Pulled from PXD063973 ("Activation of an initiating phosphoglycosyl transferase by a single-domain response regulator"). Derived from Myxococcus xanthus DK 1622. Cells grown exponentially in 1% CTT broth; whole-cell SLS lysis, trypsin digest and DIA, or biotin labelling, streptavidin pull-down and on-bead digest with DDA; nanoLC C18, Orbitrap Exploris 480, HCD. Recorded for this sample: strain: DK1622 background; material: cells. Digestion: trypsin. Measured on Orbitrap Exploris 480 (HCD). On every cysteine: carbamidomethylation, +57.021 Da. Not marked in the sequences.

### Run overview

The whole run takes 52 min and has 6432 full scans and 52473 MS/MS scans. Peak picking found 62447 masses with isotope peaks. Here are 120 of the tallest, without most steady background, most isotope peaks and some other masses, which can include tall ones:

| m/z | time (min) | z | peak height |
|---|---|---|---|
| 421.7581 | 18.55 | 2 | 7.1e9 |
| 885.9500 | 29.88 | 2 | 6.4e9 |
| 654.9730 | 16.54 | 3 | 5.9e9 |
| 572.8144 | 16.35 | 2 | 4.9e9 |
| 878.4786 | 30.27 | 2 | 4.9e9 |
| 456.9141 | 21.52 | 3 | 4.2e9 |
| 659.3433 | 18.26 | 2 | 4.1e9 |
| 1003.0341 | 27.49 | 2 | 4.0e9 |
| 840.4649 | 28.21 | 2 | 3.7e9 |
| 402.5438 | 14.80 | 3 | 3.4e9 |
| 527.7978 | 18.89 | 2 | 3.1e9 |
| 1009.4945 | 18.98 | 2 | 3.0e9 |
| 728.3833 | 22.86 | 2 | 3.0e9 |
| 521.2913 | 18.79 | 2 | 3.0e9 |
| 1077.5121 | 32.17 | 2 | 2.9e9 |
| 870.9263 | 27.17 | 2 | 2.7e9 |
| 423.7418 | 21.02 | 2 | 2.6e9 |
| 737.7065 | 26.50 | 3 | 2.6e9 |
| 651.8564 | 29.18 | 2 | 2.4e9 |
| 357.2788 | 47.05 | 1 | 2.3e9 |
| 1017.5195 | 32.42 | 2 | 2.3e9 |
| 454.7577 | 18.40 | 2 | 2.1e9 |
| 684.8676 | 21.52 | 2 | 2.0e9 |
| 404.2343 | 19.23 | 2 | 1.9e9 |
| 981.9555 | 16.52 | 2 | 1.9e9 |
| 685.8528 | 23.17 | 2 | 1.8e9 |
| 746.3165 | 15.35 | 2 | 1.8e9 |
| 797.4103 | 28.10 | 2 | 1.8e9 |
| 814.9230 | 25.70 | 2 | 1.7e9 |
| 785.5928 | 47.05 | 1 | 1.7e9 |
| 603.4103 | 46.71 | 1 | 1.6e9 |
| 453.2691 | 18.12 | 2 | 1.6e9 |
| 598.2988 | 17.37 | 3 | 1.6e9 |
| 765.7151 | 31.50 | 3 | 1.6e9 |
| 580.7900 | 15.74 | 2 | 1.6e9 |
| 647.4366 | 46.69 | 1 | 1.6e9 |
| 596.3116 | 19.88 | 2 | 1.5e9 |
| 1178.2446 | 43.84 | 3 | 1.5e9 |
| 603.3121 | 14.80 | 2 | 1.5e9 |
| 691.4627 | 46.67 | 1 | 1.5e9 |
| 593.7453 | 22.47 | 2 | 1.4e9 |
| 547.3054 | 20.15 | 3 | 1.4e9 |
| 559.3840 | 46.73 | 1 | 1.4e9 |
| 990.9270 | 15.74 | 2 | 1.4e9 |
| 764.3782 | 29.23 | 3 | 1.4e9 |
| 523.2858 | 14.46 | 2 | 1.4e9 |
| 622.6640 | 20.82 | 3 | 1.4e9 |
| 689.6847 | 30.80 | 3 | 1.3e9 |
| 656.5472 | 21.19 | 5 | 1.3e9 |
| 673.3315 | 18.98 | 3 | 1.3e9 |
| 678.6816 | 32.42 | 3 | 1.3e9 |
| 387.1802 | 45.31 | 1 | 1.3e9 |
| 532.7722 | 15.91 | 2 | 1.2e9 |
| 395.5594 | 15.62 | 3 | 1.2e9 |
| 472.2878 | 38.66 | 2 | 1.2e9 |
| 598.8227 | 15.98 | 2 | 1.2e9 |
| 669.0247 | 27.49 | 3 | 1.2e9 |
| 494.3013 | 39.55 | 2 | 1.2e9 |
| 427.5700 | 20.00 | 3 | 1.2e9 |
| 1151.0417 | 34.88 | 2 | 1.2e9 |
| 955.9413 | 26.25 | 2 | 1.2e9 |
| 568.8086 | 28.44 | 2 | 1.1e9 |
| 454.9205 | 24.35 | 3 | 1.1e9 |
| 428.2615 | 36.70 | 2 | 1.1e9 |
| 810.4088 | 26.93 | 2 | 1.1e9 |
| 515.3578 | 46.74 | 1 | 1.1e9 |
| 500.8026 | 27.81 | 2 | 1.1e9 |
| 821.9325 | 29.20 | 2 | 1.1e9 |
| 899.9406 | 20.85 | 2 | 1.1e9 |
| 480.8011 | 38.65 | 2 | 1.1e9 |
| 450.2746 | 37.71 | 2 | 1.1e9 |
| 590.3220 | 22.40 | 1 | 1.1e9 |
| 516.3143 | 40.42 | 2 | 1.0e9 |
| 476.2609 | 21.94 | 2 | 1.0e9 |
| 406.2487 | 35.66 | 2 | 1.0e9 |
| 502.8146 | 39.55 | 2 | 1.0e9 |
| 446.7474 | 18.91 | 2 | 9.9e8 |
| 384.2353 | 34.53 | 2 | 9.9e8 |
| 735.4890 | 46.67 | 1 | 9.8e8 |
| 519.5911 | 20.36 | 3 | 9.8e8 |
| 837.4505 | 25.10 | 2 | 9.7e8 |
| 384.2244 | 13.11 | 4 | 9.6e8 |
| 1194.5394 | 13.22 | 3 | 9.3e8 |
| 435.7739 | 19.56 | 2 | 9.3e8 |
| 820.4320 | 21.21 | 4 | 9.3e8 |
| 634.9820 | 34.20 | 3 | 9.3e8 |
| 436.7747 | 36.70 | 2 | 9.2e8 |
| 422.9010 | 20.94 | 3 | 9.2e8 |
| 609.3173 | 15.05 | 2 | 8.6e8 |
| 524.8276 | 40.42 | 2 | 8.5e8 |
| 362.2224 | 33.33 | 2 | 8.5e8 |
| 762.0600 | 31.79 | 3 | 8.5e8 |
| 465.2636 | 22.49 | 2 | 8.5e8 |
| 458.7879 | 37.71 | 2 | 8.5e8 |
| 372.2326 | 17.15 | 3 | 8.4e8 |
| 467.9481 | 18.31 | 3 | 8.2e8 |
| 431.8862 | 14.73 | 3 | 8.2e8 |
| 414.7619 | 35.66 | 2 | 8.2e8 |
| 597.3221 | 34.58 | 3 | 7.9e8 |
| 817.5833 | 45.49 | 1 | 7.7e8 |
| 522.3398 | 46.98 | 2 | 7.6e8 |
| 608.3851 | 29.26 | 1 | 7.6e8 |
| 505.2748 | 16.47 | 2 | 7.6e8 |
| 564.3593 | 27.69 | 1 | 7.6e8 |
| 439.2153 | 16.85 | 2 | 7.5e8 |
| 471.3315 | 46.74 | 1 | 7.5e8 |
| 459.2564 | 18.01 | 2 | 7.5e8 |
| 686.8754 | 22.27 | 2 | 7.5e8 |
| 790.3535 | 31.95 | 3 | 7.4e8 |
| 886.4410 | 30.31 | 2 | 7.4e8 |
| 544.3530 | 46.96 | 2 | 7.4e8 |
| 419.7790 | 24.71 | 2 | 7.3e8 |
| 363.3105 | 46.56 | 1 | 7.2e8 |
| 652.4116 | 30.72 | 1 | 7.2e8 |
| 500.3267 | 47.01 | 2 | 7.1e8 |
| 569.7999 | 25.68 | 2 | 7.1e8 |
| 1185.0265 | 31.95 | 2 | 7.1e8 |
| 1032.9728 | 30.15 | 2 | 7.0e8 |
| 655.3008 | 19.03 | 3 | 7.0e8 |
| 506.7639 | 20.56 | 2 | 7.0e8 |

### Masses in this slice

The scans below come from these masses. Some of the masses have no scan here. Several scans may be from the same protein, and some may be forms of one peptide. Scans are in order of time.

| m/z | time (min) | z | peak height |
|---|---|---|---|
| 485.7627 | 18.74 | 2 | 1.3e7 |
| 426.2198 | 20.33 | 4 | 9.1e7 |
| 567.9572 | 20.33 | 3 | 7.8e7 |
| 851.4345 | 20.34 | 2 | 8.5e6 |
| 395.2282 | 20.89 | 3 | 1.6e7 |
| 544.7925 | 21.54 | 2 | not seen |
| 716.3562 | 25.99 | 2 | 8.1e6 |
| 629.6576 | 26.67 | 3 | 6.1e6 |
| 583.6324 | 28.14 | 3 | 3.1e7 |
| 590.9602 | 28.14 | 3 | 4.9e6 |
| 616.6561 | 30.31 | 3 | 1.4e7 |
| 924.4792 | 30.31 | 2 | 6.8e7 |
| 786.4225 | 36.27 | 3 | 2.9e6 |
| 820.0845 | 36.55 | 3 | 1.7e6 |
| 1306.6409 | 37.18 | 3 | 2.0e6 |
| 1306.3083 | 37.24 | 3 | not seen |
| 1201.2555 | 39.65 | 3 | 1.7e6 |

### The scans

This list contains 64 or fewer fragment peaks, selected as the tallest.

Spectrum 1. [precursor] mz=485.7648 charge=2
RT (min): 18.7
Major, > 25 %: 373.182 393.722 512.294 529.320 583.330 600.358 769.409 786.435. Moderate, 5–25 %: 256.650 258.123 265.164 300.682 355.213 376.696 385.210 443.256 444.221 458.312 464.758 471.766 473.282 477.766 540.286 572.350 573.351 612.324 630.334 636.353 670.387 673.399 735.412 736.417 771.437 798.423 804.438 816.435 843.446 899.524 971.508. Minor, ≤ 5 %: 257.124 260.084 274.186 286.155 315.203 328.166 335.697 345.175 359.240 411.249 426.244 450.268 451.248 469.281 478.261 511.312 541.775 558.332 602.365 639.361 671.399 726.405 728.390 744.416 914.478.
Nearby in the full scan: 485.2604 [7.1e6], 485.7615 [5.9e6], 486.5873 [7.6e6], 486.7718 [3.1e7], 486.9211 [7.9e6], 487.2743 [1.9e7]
ID: no confident match
Seems to contain ions of: VMGAQGAGFVEHVR, charge 3, m/z 486.58; its peaks: y2 274.19, y3 411.25, y4 540.29, y5 639.36, y7 843.45, y8 914.48, y9 971.51

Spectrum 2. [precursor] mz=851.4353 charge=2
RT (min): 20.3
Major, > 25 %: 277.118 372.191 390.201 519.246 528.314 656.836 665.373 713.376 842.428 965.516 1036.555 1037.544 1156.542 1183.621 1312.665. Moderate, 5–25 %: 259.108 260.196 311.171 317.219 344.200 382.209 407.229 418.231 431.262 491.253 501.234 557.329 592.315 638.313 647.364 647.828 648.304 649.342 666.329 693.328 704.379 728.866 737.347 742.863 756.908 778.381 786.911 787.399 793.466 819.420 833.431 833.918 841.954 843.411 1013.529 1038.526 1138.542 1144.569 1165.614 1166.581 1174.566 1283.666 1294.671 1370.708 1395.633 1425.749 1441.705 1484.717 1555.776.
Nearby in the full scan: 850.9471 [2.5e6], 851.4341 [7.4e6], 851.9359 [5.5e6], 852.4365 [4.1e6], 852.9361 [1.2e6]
ID: EFLEFADGKHPNVAK (confident)
Labelled peaks:
* 528.31 = y5
* 842.43 = p-H2O 2+
* 277.12 = b2
* 1183.62 = y11
* 1036.56 = y10
* 1156.54 = b10-H2O
* 965.52 = y9
* 1312.67 = y12
* 713.38 = y13 2+
* 665.37 = y6
* 390.20 = b3
* 656.84 = y12 2+
* 372.19 = b3-H2O
* 519.25 = b4
* 592.32 = y11 2+
* 778.38 = b14 2+
* 501.23 = b4-H2O
* 742.86 = b13 2+
* 259.11 = b2-H2O
* 1425.75 = y13
* 786.91 = y14 2+
* 693.33 = b12 2+
* 1484.72 = b13
* 311.17 = PNV internal
* 648.30 = b5-H2O
* 431.26 = y4
* 317.22 = y3
* 647.83 = y12-H2O 2+
* 491.25 = a4
* 382.21 = PNVA internal
* 704.38 = y13-H2O 2+
* 737.35 = b6
* 793.47 = y7
* 1165.61 = y11-H2O

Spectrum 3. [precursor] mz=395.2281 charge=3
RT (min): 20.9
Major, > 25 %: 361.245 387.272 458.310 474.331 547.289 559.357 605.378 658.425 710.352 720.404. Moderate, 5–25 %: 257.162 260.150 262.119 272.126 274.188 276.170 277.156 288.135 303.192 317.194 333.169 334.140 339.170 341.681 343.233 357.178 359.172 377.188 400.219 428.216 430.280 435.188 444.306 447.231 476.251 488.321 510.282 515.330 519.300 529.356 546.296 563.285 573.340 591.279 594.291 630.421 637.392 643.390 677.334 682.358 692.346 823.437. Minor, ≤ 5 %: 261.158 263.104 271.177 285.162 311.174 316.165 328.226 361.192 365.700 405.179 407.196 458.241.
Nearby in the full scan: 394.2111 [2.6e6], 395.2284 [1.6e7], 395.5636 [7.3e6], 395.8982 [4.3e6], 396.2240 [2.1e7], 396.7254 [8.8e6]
ID: none found

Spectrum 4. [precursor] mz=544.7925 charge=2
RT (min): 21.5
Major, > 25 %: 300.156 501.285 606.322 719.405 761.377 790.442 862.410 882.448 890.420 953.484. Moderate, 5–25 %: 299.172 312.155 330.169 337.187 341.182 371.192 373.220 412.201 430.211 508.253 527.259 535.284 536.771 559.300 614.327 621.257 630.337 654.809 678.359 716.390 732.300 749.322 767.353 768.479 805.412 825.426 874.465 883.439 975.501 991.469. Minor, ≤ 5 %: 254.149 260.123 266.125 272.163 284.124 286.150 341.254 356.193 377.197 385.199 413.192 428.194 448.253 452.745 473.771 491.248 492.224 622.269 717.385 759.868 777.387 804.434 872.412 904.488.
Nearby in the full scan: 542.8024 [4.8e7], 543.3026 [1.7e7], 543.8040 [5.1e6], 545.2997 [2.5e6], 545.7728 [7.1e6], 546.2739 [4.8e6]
ID: LILQEDMAR (fairly confident)
Labelled peaks:
* 862.41 = y7
* 749.32 = y6
* 621.26 = y5
* 825.43 = b7-H2O
* 975.50 = y8
* 732.30 = y6-NH3
* 377.20 = y3
* 492.22 = y4
Probable second peptide in the scan: VTEMAWPTR, charge 2, m/z 545.77; its peaks: b3 330.17, y3 373.22, y4 559.30, y5 630.34, y6 761.38, y7 890.42, y8 991.47

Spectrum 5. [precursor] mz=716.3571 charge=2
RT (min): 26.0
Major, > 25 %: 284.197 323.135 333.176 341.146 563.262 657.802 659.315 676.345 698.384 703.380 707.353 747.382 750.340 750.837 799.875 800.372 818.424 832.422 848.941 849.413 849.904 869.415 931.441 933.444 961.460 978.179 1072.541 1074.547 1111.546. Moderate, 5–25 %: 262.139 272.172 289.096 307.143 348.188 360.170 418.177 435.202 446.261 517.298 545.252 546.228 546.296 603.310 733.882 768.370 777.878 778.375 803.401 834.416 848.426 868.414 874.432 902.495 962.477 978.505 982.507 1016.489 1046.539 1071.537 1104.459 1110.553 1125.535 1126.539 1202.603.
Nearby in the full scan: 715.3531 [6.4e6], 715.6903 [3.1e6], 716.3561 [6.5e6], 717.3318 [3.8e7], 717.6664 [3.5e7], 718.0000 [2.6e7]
ID: QTQLEEWALADK (confident)
Labelled peaks:
* 707.35 = p-H2O 2+
* 961.46 = y8
* 1074.55 = y9
* 832.42 = y7
* 341.15 = b3-NH3
* 333.18 = y3
* 703.38 = y6
* 517.30 = y5
* 1202.60 = y10
* 262.14 = y2
* 446.26 = y4

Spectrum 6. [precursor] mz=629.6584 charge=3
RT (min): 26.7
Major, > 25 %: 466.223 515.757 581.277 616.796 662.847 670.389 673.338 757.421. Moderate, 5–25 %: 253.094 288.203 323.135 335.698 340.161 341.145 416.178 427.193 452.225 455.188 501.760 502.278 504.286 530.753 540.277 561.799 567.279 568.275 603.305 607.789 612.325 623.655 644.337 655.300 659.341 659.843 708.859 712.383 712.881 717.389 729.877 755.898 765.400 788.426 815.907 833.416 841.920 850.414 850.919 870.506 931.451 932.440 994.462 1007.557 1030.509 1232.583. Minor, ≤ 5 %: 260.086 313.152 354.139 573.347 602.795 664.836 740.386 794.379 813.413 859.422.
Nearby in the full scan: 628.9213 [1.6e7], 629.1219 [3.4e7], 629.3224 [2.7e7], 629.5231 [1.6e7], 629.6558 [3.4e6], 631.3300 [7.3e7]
ID: QTQLEEWALADKADLR (fairly confident)
Labelled peaks:
* 288.20 = y2
* 623.66 = p-H2O 3+
* 765.40 = y13 2+
* 788.43 = y7
* 708.86 = y12 2+
* 341.15 = b3-NH3
* 644.34 = y11 2+
* 340.16 = b3-H2O
* 717.39 = y6

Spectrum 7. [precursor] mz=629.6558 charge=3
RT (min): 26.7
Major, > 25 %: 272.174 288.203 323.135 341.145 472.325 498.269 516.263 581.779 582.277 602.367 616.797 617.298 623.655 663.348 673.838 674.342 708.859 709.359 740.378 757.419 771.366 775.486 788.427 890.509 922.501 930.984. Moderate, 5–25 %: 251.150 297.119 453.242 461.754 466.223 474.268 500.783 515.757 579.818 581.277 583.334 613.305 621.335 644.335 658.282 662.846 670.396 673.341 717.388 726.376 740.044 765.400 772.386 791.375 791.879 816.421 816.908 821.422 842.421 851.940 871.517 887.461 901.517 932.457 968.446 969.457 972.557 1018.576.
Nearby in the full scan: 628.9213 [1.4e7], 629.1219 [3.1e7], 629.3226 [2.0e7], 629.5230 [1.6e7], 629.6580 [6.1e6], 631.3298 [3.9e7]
Same precursor as scan 6 and at about the same time. Shared peaks include scan 6's y2, y6, y7, y11 2+, y12 2+ and y13 2+.
ID: QTQLEEWALADKADLR (confident)
Labelled peaks:
* 288.20 = y2
* 623.66 = p-H2O 3+
* 788.43 = y7
* 602.37 = y5
* 709.36 = y12 2+ isotope
* 341.15 = b3-NH3
* 708.86 = y12 2+
* 765.40 = y13 2+
* 901.52 = y8
* 717.39 = y6
* 579.82 = y10 2+
* 972.56 = y9
* 791.88 = b14-NH3 2+
* 969.46 = b8-H2O isotope
* 644.34 = y11 2+
* 453.24 = b4-H2O
* 968.45 = b8-H2O
* 474.27 = y4
* 791.38 = b14-H2O 2+

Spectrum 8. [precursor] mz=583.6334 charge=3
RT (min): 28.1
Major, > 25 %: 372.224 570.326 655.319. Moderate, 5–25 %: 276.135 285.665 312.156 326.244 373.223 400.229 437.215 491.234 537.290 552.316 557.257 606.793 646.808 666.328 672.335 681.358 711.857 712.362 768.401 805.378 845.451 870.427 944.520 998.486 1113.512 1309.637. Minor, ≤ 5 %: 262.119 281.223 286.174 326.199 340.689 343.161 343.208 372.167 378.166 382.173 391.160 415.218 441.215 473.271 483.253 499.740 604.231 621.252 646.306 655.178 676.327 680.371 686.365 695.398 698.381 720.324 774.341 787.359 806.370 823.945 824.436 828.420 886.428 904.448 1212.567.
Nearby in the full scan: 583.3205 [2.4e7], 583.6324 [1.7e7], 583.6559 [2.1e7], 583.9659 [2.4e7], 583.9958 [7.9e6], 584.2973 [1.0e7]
ID: AITEFNEVFQPTPGAK (confident)
Labelled peaks:
* 570.33 = y6
* 372.22 = y4
* 845.45 = y8
* 681.36 = y7-NH3
* 805.38 = b7
* 552.32 = y6-H2O
* 285.67 = y6 2+
* 944.52 = y9
* 537.29 = y10 2+
* 698.38 = y7
* 787.36 = b7-H2O
* 680.37 = y7-H2O
* 473.27 = y5
* 415.22 = b4
* 340.69 = y7-H2O 2+
* 904.45 = b8
* 343.16 = NEV internal
* 886.43 = b8-H2O
* 391.16 = EFN internal
* 286.17 = b3
* 828.42 = y8-NH3
* 378.17 = TEF internal
* 676.33 = b6
Probable second peptide in the scan: LVILPVDQGFEHGPAR, charge 3, m/z 583.32; its peaks: b3 326.24, y3 343.21, y4 400.23, y6 666.33, y8 870.43, y9 998.49, y10 1113.51, y11 1212.57

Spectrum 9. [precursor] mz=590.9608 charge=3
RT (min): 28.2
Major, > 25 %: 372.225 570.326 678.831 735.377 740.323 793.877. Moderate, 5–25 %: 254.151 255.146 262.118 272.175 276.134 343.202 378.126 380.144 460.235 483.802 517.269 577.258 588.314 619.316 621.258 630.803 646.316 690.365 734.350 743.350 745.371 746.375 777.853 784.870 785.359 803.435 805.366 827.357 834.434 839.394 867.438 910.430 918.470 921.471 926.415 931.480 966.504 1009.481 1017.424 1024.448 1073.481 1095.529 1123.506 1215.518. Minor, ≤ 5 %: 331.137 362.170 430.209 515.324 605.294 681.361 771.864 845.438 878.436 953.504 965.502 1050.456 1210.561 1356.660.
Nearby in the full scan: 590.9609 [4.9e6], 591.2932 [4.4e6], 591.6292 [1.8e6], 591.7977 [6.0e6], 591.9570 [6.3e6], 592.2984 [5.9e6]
Against scan 8, the neutral mass is about 21.98 Da heavier. Shared peaks include that scan's y4, y6 and y8. Moved by the same mass: that scan's b7 to 827.36, b8 to 926.42.
ID: AITEFNEVFQPTPGAK with a sodium ion in place of a proton (+21.982 Da) (unlocalised) (fairly confident)
Labelled peaks:
* 793.88 = y14 2+
* 678.83 = y12 2+
* 570.33 = y6
* 372.23 = y4
* 743.35 = y13 2+
* 926.42 = b8
* 785.36 = y14-NH3 2+
* 827.36 = b7
* 1095.53 = y10
* 784.87 = y14-H2O 2+
* 734.35 = y13-H2O 2+
* 1073.48 = b9
* 845.44 = y8
* 681.36 = y7-NH3
* 605.29 = y11 2+
* 1356.66 = y12

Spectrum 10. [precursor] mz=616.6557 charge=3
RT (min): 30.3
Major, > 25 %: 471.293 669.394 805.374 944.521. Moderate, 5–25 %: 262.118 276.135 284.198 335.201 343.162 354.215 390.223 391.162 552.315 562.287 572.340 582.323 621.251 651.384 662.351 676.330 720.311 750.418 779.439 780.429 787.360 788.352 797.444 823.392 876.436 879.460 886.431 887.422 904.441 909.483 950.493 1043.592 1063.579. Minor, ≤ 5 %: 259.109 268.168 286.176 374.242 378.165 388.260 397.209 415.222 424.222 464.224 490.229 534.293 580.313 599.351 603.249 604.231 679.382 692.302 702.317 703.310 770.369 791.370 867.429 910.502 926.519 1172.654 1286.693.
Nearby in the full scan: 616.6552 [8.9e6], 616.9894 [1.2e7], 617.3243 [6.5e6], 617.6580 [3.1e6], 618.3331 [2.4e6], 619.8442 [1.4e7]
Compared with scan 8, this peptide measures about 99.07 Da heavier. Recurring here: that scan's b3, b4, b6, b7 and b8. Moved by the same mass, divided by the ion's charge: scan 8's y4 to 471.29 (y5 here), y5 to 572.34 (y6 here), y6 to 669.39 (y7 here), y6 2+ to 335.20 (y7 2+ here), y8 to 944.52 (y9 here).
ID: AITEFNEVFQPTPGAKV (confident)
Labelled peaks:
* 669.39 = y7
* 471.29 = y5
* 944.52 = y9
* 805.37 = b7
* 276.14 = FQ internal
* 780.43 = y8-NH3
* 354.22 = PGAK internal
* 651.38 = y7-H2O
* 904.44 = b8
* 335.20 = y7 2+
* 391.16 = EFN internal
* 787.36 = b7-H2O
* 390.22 = y8-H2O 2+
* 343.16 = NEV internal
* 887.42 = b8-NH3
* 788.35 = b7-NH3
* 886.43 = b8-H2O
* 572.34 = y6
* 779.44 = y8-H2O
* 1043.59 = y10
* 562.29 = b5
* 262.12 = FN internal
* 552.32 = PTPGAK internal
* 676.33 = b6
* 397.21 = b4-H2O
* 415.22 = b4
* 490.23 = FNEV internal
* 378.17 = TEF internal
* 286.18 = b3
* 268.17 = b3-H2O
* 424.22 = QPTP internal
* 534.29 = a5
* 374.24 = y4
* 926.52 = y9-H2O

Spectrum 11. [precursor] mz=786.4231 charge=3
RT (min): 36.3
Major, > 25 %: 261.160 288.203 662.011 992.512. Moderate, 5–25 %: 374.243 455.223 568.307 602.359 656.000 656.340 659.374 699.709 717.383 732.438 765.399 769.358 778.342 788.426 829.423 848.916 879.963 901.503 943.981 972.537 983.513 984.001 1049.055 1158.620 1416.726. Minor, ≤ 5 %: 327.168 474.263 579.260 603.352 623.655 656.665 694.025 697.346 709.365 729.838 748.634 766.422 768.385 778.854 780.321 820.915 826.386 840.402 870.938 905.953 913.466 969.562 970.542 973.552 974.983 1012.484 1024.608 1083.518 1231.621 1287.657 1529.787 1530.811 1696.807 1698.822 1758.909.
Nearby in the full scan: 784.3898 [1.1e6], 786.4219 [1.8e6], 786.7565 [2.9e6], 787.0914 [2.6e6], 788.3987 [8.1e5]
Against scan 6, the neutral mass is about 470.29 Da heavier. Shared peaks include scan 6's y2, y6, y7 and y13 2+.
ID: LFLPQTQLEEWALADKADLR (confident)
Labelled peaks:
* 992.51 = y17 2+
* 662.01 = y17 3+
* 261.16 = b2
* 288.20 = y2
* 879.96 = y15 2+
* 1049.06 = y18 2+
* 943.98 = y16 2+
* 788.43 = y7
* 983.51 = y17-H2O 2+
* 1416.73 = y12
* 717.38 = y6
* 901.50 = y8
* 984.00 = y17-NH3 2+
* 972.54 = y9
* 602.36 = y5
* 374.24 = b3
* 1158.62 = y10
* 568.31 = PQTQL internal
* 765.40 = y13 2+
* 455.22 = PQTQ internal
* 829.42 = y14 2+
* 1287.66 = y11
* 327.17 = PQT internal
* 474.26 = y4
* 1529.79 = y13
* 820.92 = y14-NH3 2+
* 870.94 = y15-H2O 2+
* 1758.91 = y15
* 697.35 = PQTQLE internal

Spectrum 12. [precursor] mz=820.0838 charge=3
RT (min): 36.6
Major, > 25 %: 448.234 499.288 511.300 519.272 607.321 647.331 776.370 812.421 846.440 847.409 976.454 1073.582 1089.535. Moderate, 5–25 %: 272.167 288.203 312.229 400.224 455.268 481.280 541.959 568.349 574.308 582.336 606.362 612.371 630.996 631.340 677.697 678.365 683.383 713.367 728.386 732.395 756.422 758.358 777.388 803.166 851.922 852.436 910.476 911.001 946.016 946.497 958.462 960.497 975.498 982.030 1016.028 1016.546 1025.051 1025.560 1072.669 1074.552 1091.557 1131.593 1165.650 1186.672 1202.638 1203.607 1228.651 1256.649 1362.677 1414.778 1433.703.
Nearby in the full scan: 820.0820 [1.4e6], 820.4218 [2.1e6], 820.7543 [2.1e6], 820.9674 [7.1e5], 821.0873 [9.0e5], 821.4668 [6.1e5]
ID: SLAQVLGSPATACIIEAEQACLR (confident)
Labelled peaks:
* 976.45 = y8
* 847.41 = y7
* 1089.54 = y9
* 776.37 = y6
* 647.33 = y5
* 519.27 = y4
* 499.29 = b5
* 448.23 = y3
* 612.37 = b6
* 756.42 = b8
* 400.22 = b4
* 1202.64 = y10
* 851.92 = y15 2+
* 1256.65 = b13
* 1025.56 = b11
* 1433.70 = y12
* 481.28 = b5-H2O
* 758.36 = y6-H2O
* 288.20 = y2

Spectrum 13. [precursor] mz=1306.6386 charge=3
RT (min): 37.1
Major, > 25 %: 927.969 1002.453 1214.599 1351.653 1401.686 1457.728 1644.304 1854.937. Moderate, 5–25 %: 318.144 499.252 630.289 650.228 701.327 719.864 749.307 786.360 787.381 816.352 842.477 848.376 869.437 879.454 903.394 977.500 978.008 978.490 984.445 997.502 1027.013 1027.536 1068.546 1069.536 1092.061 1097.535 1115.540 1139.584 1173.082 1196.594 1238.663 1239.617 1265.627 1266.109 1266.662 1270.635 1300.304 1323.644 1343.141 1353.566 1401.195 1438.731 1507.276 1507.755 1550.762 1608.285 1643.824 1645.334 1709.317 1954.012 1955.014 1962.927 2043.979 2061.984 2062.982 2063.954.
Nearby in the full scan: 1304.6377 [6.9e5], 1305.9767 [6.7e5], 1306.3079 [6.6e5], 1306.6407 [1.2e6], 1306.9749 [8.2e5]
ID: LGAEQMADSVLVGDNAYEVVPGYVAEVAAGAPRPEGADK as its M+2 isotope (confident)
Labelled peaks:
* 927.97 = y19 2+
* 1854.94 = y19
* 1351.65 = y27 2+
* 1401.69 = y28 2+ isotope
* 1457.73 = y29 2+
* 1002.45 = b10
* 1214.60 = b12
* 1115.54 = b11
* 978.01 = y20 2+ isotope
* 816.35 = b8
* 1401.20 = y28 2+
* 984.45 = b10-H2O
* 869.44 = y8
* 2062.98 = b20 isotope
* 997.50 = y10
* 1608.29 = y32 2+
* 1550.76 = y31 2+
* 977.50 = y20 2+
* 1139.58 = y12
* 630.29 = b6
* 1068.55 = y11
* 1265.63 = y25 2+
* 2061.98 = b20
* 903.39 = b9
* 499.25 = b5
* 1643.82 = y33 2+
* 1300.30 = p-NH3 3+
* 701.33 = b7
* 1955.01 = y20 isotope
* 719.86 = y15 2+
* 1438.73 = y15
* 1709.32 = y34 2+
* 1097.54 = b11-H2O
* 1507.28 = y30 2+
* 1343.14 = y27-NH3 2+
* 1196.59 = b12-H2O
* 2043.98 = b20-H2O
* 1954.01 = y20
* 1173.08 = y23 2+
* 1962.93 = b19
* 1238.66 = y13
* 879.45 = y18 2+
* 318.14 = PGY internal

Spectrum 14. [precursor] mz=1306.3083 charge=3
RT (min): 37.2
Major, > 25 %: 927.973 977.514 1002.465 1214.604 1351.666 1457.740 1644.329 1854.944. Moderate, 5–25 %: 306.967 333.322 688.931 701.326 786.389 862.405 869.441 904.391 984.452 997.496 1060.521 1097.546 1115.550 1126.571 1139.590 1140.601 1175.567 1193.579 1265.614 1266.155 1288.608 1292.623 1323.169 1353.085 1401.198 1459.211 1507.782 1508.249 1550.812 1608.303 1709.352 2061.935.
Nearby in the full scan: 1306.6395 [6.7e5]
ID: LGAEQMADSVLVGDNAYEVVPGYVAEVAAGAPRPEGADK as its M+1 isotope (fairly confident)
Labelled peaks:
* 927.97 = y19 2+
* 1351.67 = y27 2+
* 1854.94 = y19
* 1457.74 = y29 2+
* 1002.47 = b10
* 1214.60 = b12
* 977.51 = y20 2+
* 984.45 = b10-H2O
* 1608.30 = y32 2+
* 1401.20 = y28 2+
* 1115.55 = b11
* 1709.35 = y34 2+
* 869.44 = y8
* 1550.81 = y31 2+
* 1323.17 = y26 2+
* 997.50 = y10
* 1265.61 = y25 2+
* 1140.60 = y12 isotope
* 1139.59 = y12
* 701.33 = b7
* 1097.55 = b11-H2O

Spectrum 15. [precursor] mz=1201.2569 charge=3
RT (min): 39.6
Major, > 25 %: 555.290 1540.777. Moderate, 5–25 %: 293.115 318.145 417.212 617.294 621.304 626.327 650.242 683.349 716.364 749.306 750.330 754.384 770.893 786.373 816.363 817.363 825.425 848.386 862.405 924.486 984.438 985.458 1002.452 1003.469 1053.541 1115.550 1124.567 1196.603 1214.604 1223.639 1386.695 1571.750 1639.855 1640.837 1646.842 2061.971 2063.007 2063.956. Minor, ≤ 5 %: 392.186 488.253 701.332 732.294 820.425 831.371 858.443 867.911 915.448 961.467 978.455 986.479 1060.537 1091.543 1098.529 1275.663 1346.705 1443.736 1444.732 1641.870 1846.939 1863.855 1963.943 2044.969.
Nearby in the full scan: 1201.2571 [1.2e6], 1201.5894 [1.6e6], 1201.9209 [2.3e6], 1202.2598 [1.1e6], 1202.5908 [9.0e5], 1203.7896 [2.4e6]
ID: LGAEQMADSVLVGDNAYEVVPGYVAEVAAGAPRPEG (confident)
Labelled peaks:
* 1540.78 = y16
* 555.29 = y5
* 1214.60 = b12
* 770.89 = y16 2+
* 683.35 = y7
* 754.38 = y8
* 825.43 = y9
* 1124.57 = y12
* 617.29 = PGYVAE internal
* 1115.55 = b11
* 2061.97 = b20
* 1002.45 = b10
* 1223.64 = y13
* 626.33 = y6
* 1639.86 = y17
* 924.49 = y10
* 984.44 = b10-H2O
* 318.15 = PGY internal
* 417.21 = VPGY internal
* 1196.60 = b12-H2O
* 1571.75 = b16
* 1053.54 = y11
* 1386.70 = y14
* 293.12 = YE internal
* 817.36 = b8 isotope
* 816.36 = b8
* 1444.73 = y15 isotope
* 1443.74 = y15
* 488.25 = PGYVA internal
* 820.43 = y17 2+
* 2044.97 = b20-NH3
* 701.33 = b7
* 1863.86 = b18
* 1098.53 = b11-NH3

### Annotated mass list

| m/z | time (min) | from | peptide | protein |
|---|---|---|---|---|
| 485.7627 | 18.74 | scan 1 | not assigned | - |
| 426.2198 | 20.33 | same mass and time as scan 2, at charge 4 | EFLEFADGKHPNVAK | atpA |
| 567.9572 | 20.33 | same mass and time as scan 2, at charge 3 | EFLEFADGKHPNVAK | atpA |
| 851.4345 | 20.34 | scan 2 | EFLEFADGKHPNVAK | atpA |
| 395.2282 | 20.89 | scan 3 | not assigned | - |
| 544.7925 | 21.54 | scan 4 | LILQEDMAR | GTP cyclohydrolase I (Q1D858) |
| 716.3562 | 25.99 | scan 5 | QTQLEEWALADK | Uncharacterized protein (Q1D901) |
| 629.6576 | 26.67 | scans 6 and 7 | QTQLEEWALADKADLR | Uncharacterized protein (Q1D901) |
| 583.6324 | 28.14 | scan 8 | AITEFNEVFQPTPGAK | atpA |
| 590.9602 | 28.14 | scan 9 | AITEFNEVFQPTPGAK and a sodium ion in place of a proton (+21.982 Da), position not fixed by the fragments | atpA |
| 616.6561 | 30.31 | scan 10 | AITEFNEVFQPTPGAKV | atpA |
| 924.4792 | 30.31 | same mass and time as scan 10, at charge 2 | AITEFNEVFQPTPGAKV | atpA |
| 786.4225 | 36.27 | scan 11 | LFLPQTQLEEWALADKADLR | Uncharacterized protein (Q1D901) |
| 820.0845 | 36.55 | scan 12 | SLAQVLGSPATACIIEAEQACLR | GTP cyclohydrolase I (Q1D858) |
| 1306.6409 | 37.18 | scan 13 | LGAEQMADSVLVGDNAYEVVPGYVAEVAAGAPRPEGADK as its M+2 isotope | Uncharacterized protein (Q1D901) |
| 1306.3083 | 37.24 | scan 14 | LGAEQMADSVLVGDNAYEVVPGYVAEVAAGAPRPEGADK as its M+1 isotope | Uncharacterized protein (Q1D901) |
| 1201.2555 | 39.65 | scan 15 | LGAEQMADSVLVGDNAYEVVPGYVAEVAAGAPRPEG | Uncharacterized protein (Q1D901) |

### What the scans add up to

- Scans 2, 8, 9 and 10: 3 peptides of ATP synthase subunit alpha (atpA, Q1CWT2). These scans cover residues 466-480 and 499-515 of its 515 residues.
- Scans 4 and 12: 2 peptides of GTP cyclohydrolase I (MXAN_2955, Q1D858). These scans cover residues 112-120 and 125-147 of its 185 residues.
- Scans 5, 6, 7, 11, 13, 14 and 15: 5 peptides of Uncharacterized protein (MXAN_2653, Q1D901). These scans cover residues 31-50 and 97-135 of its 153 residues.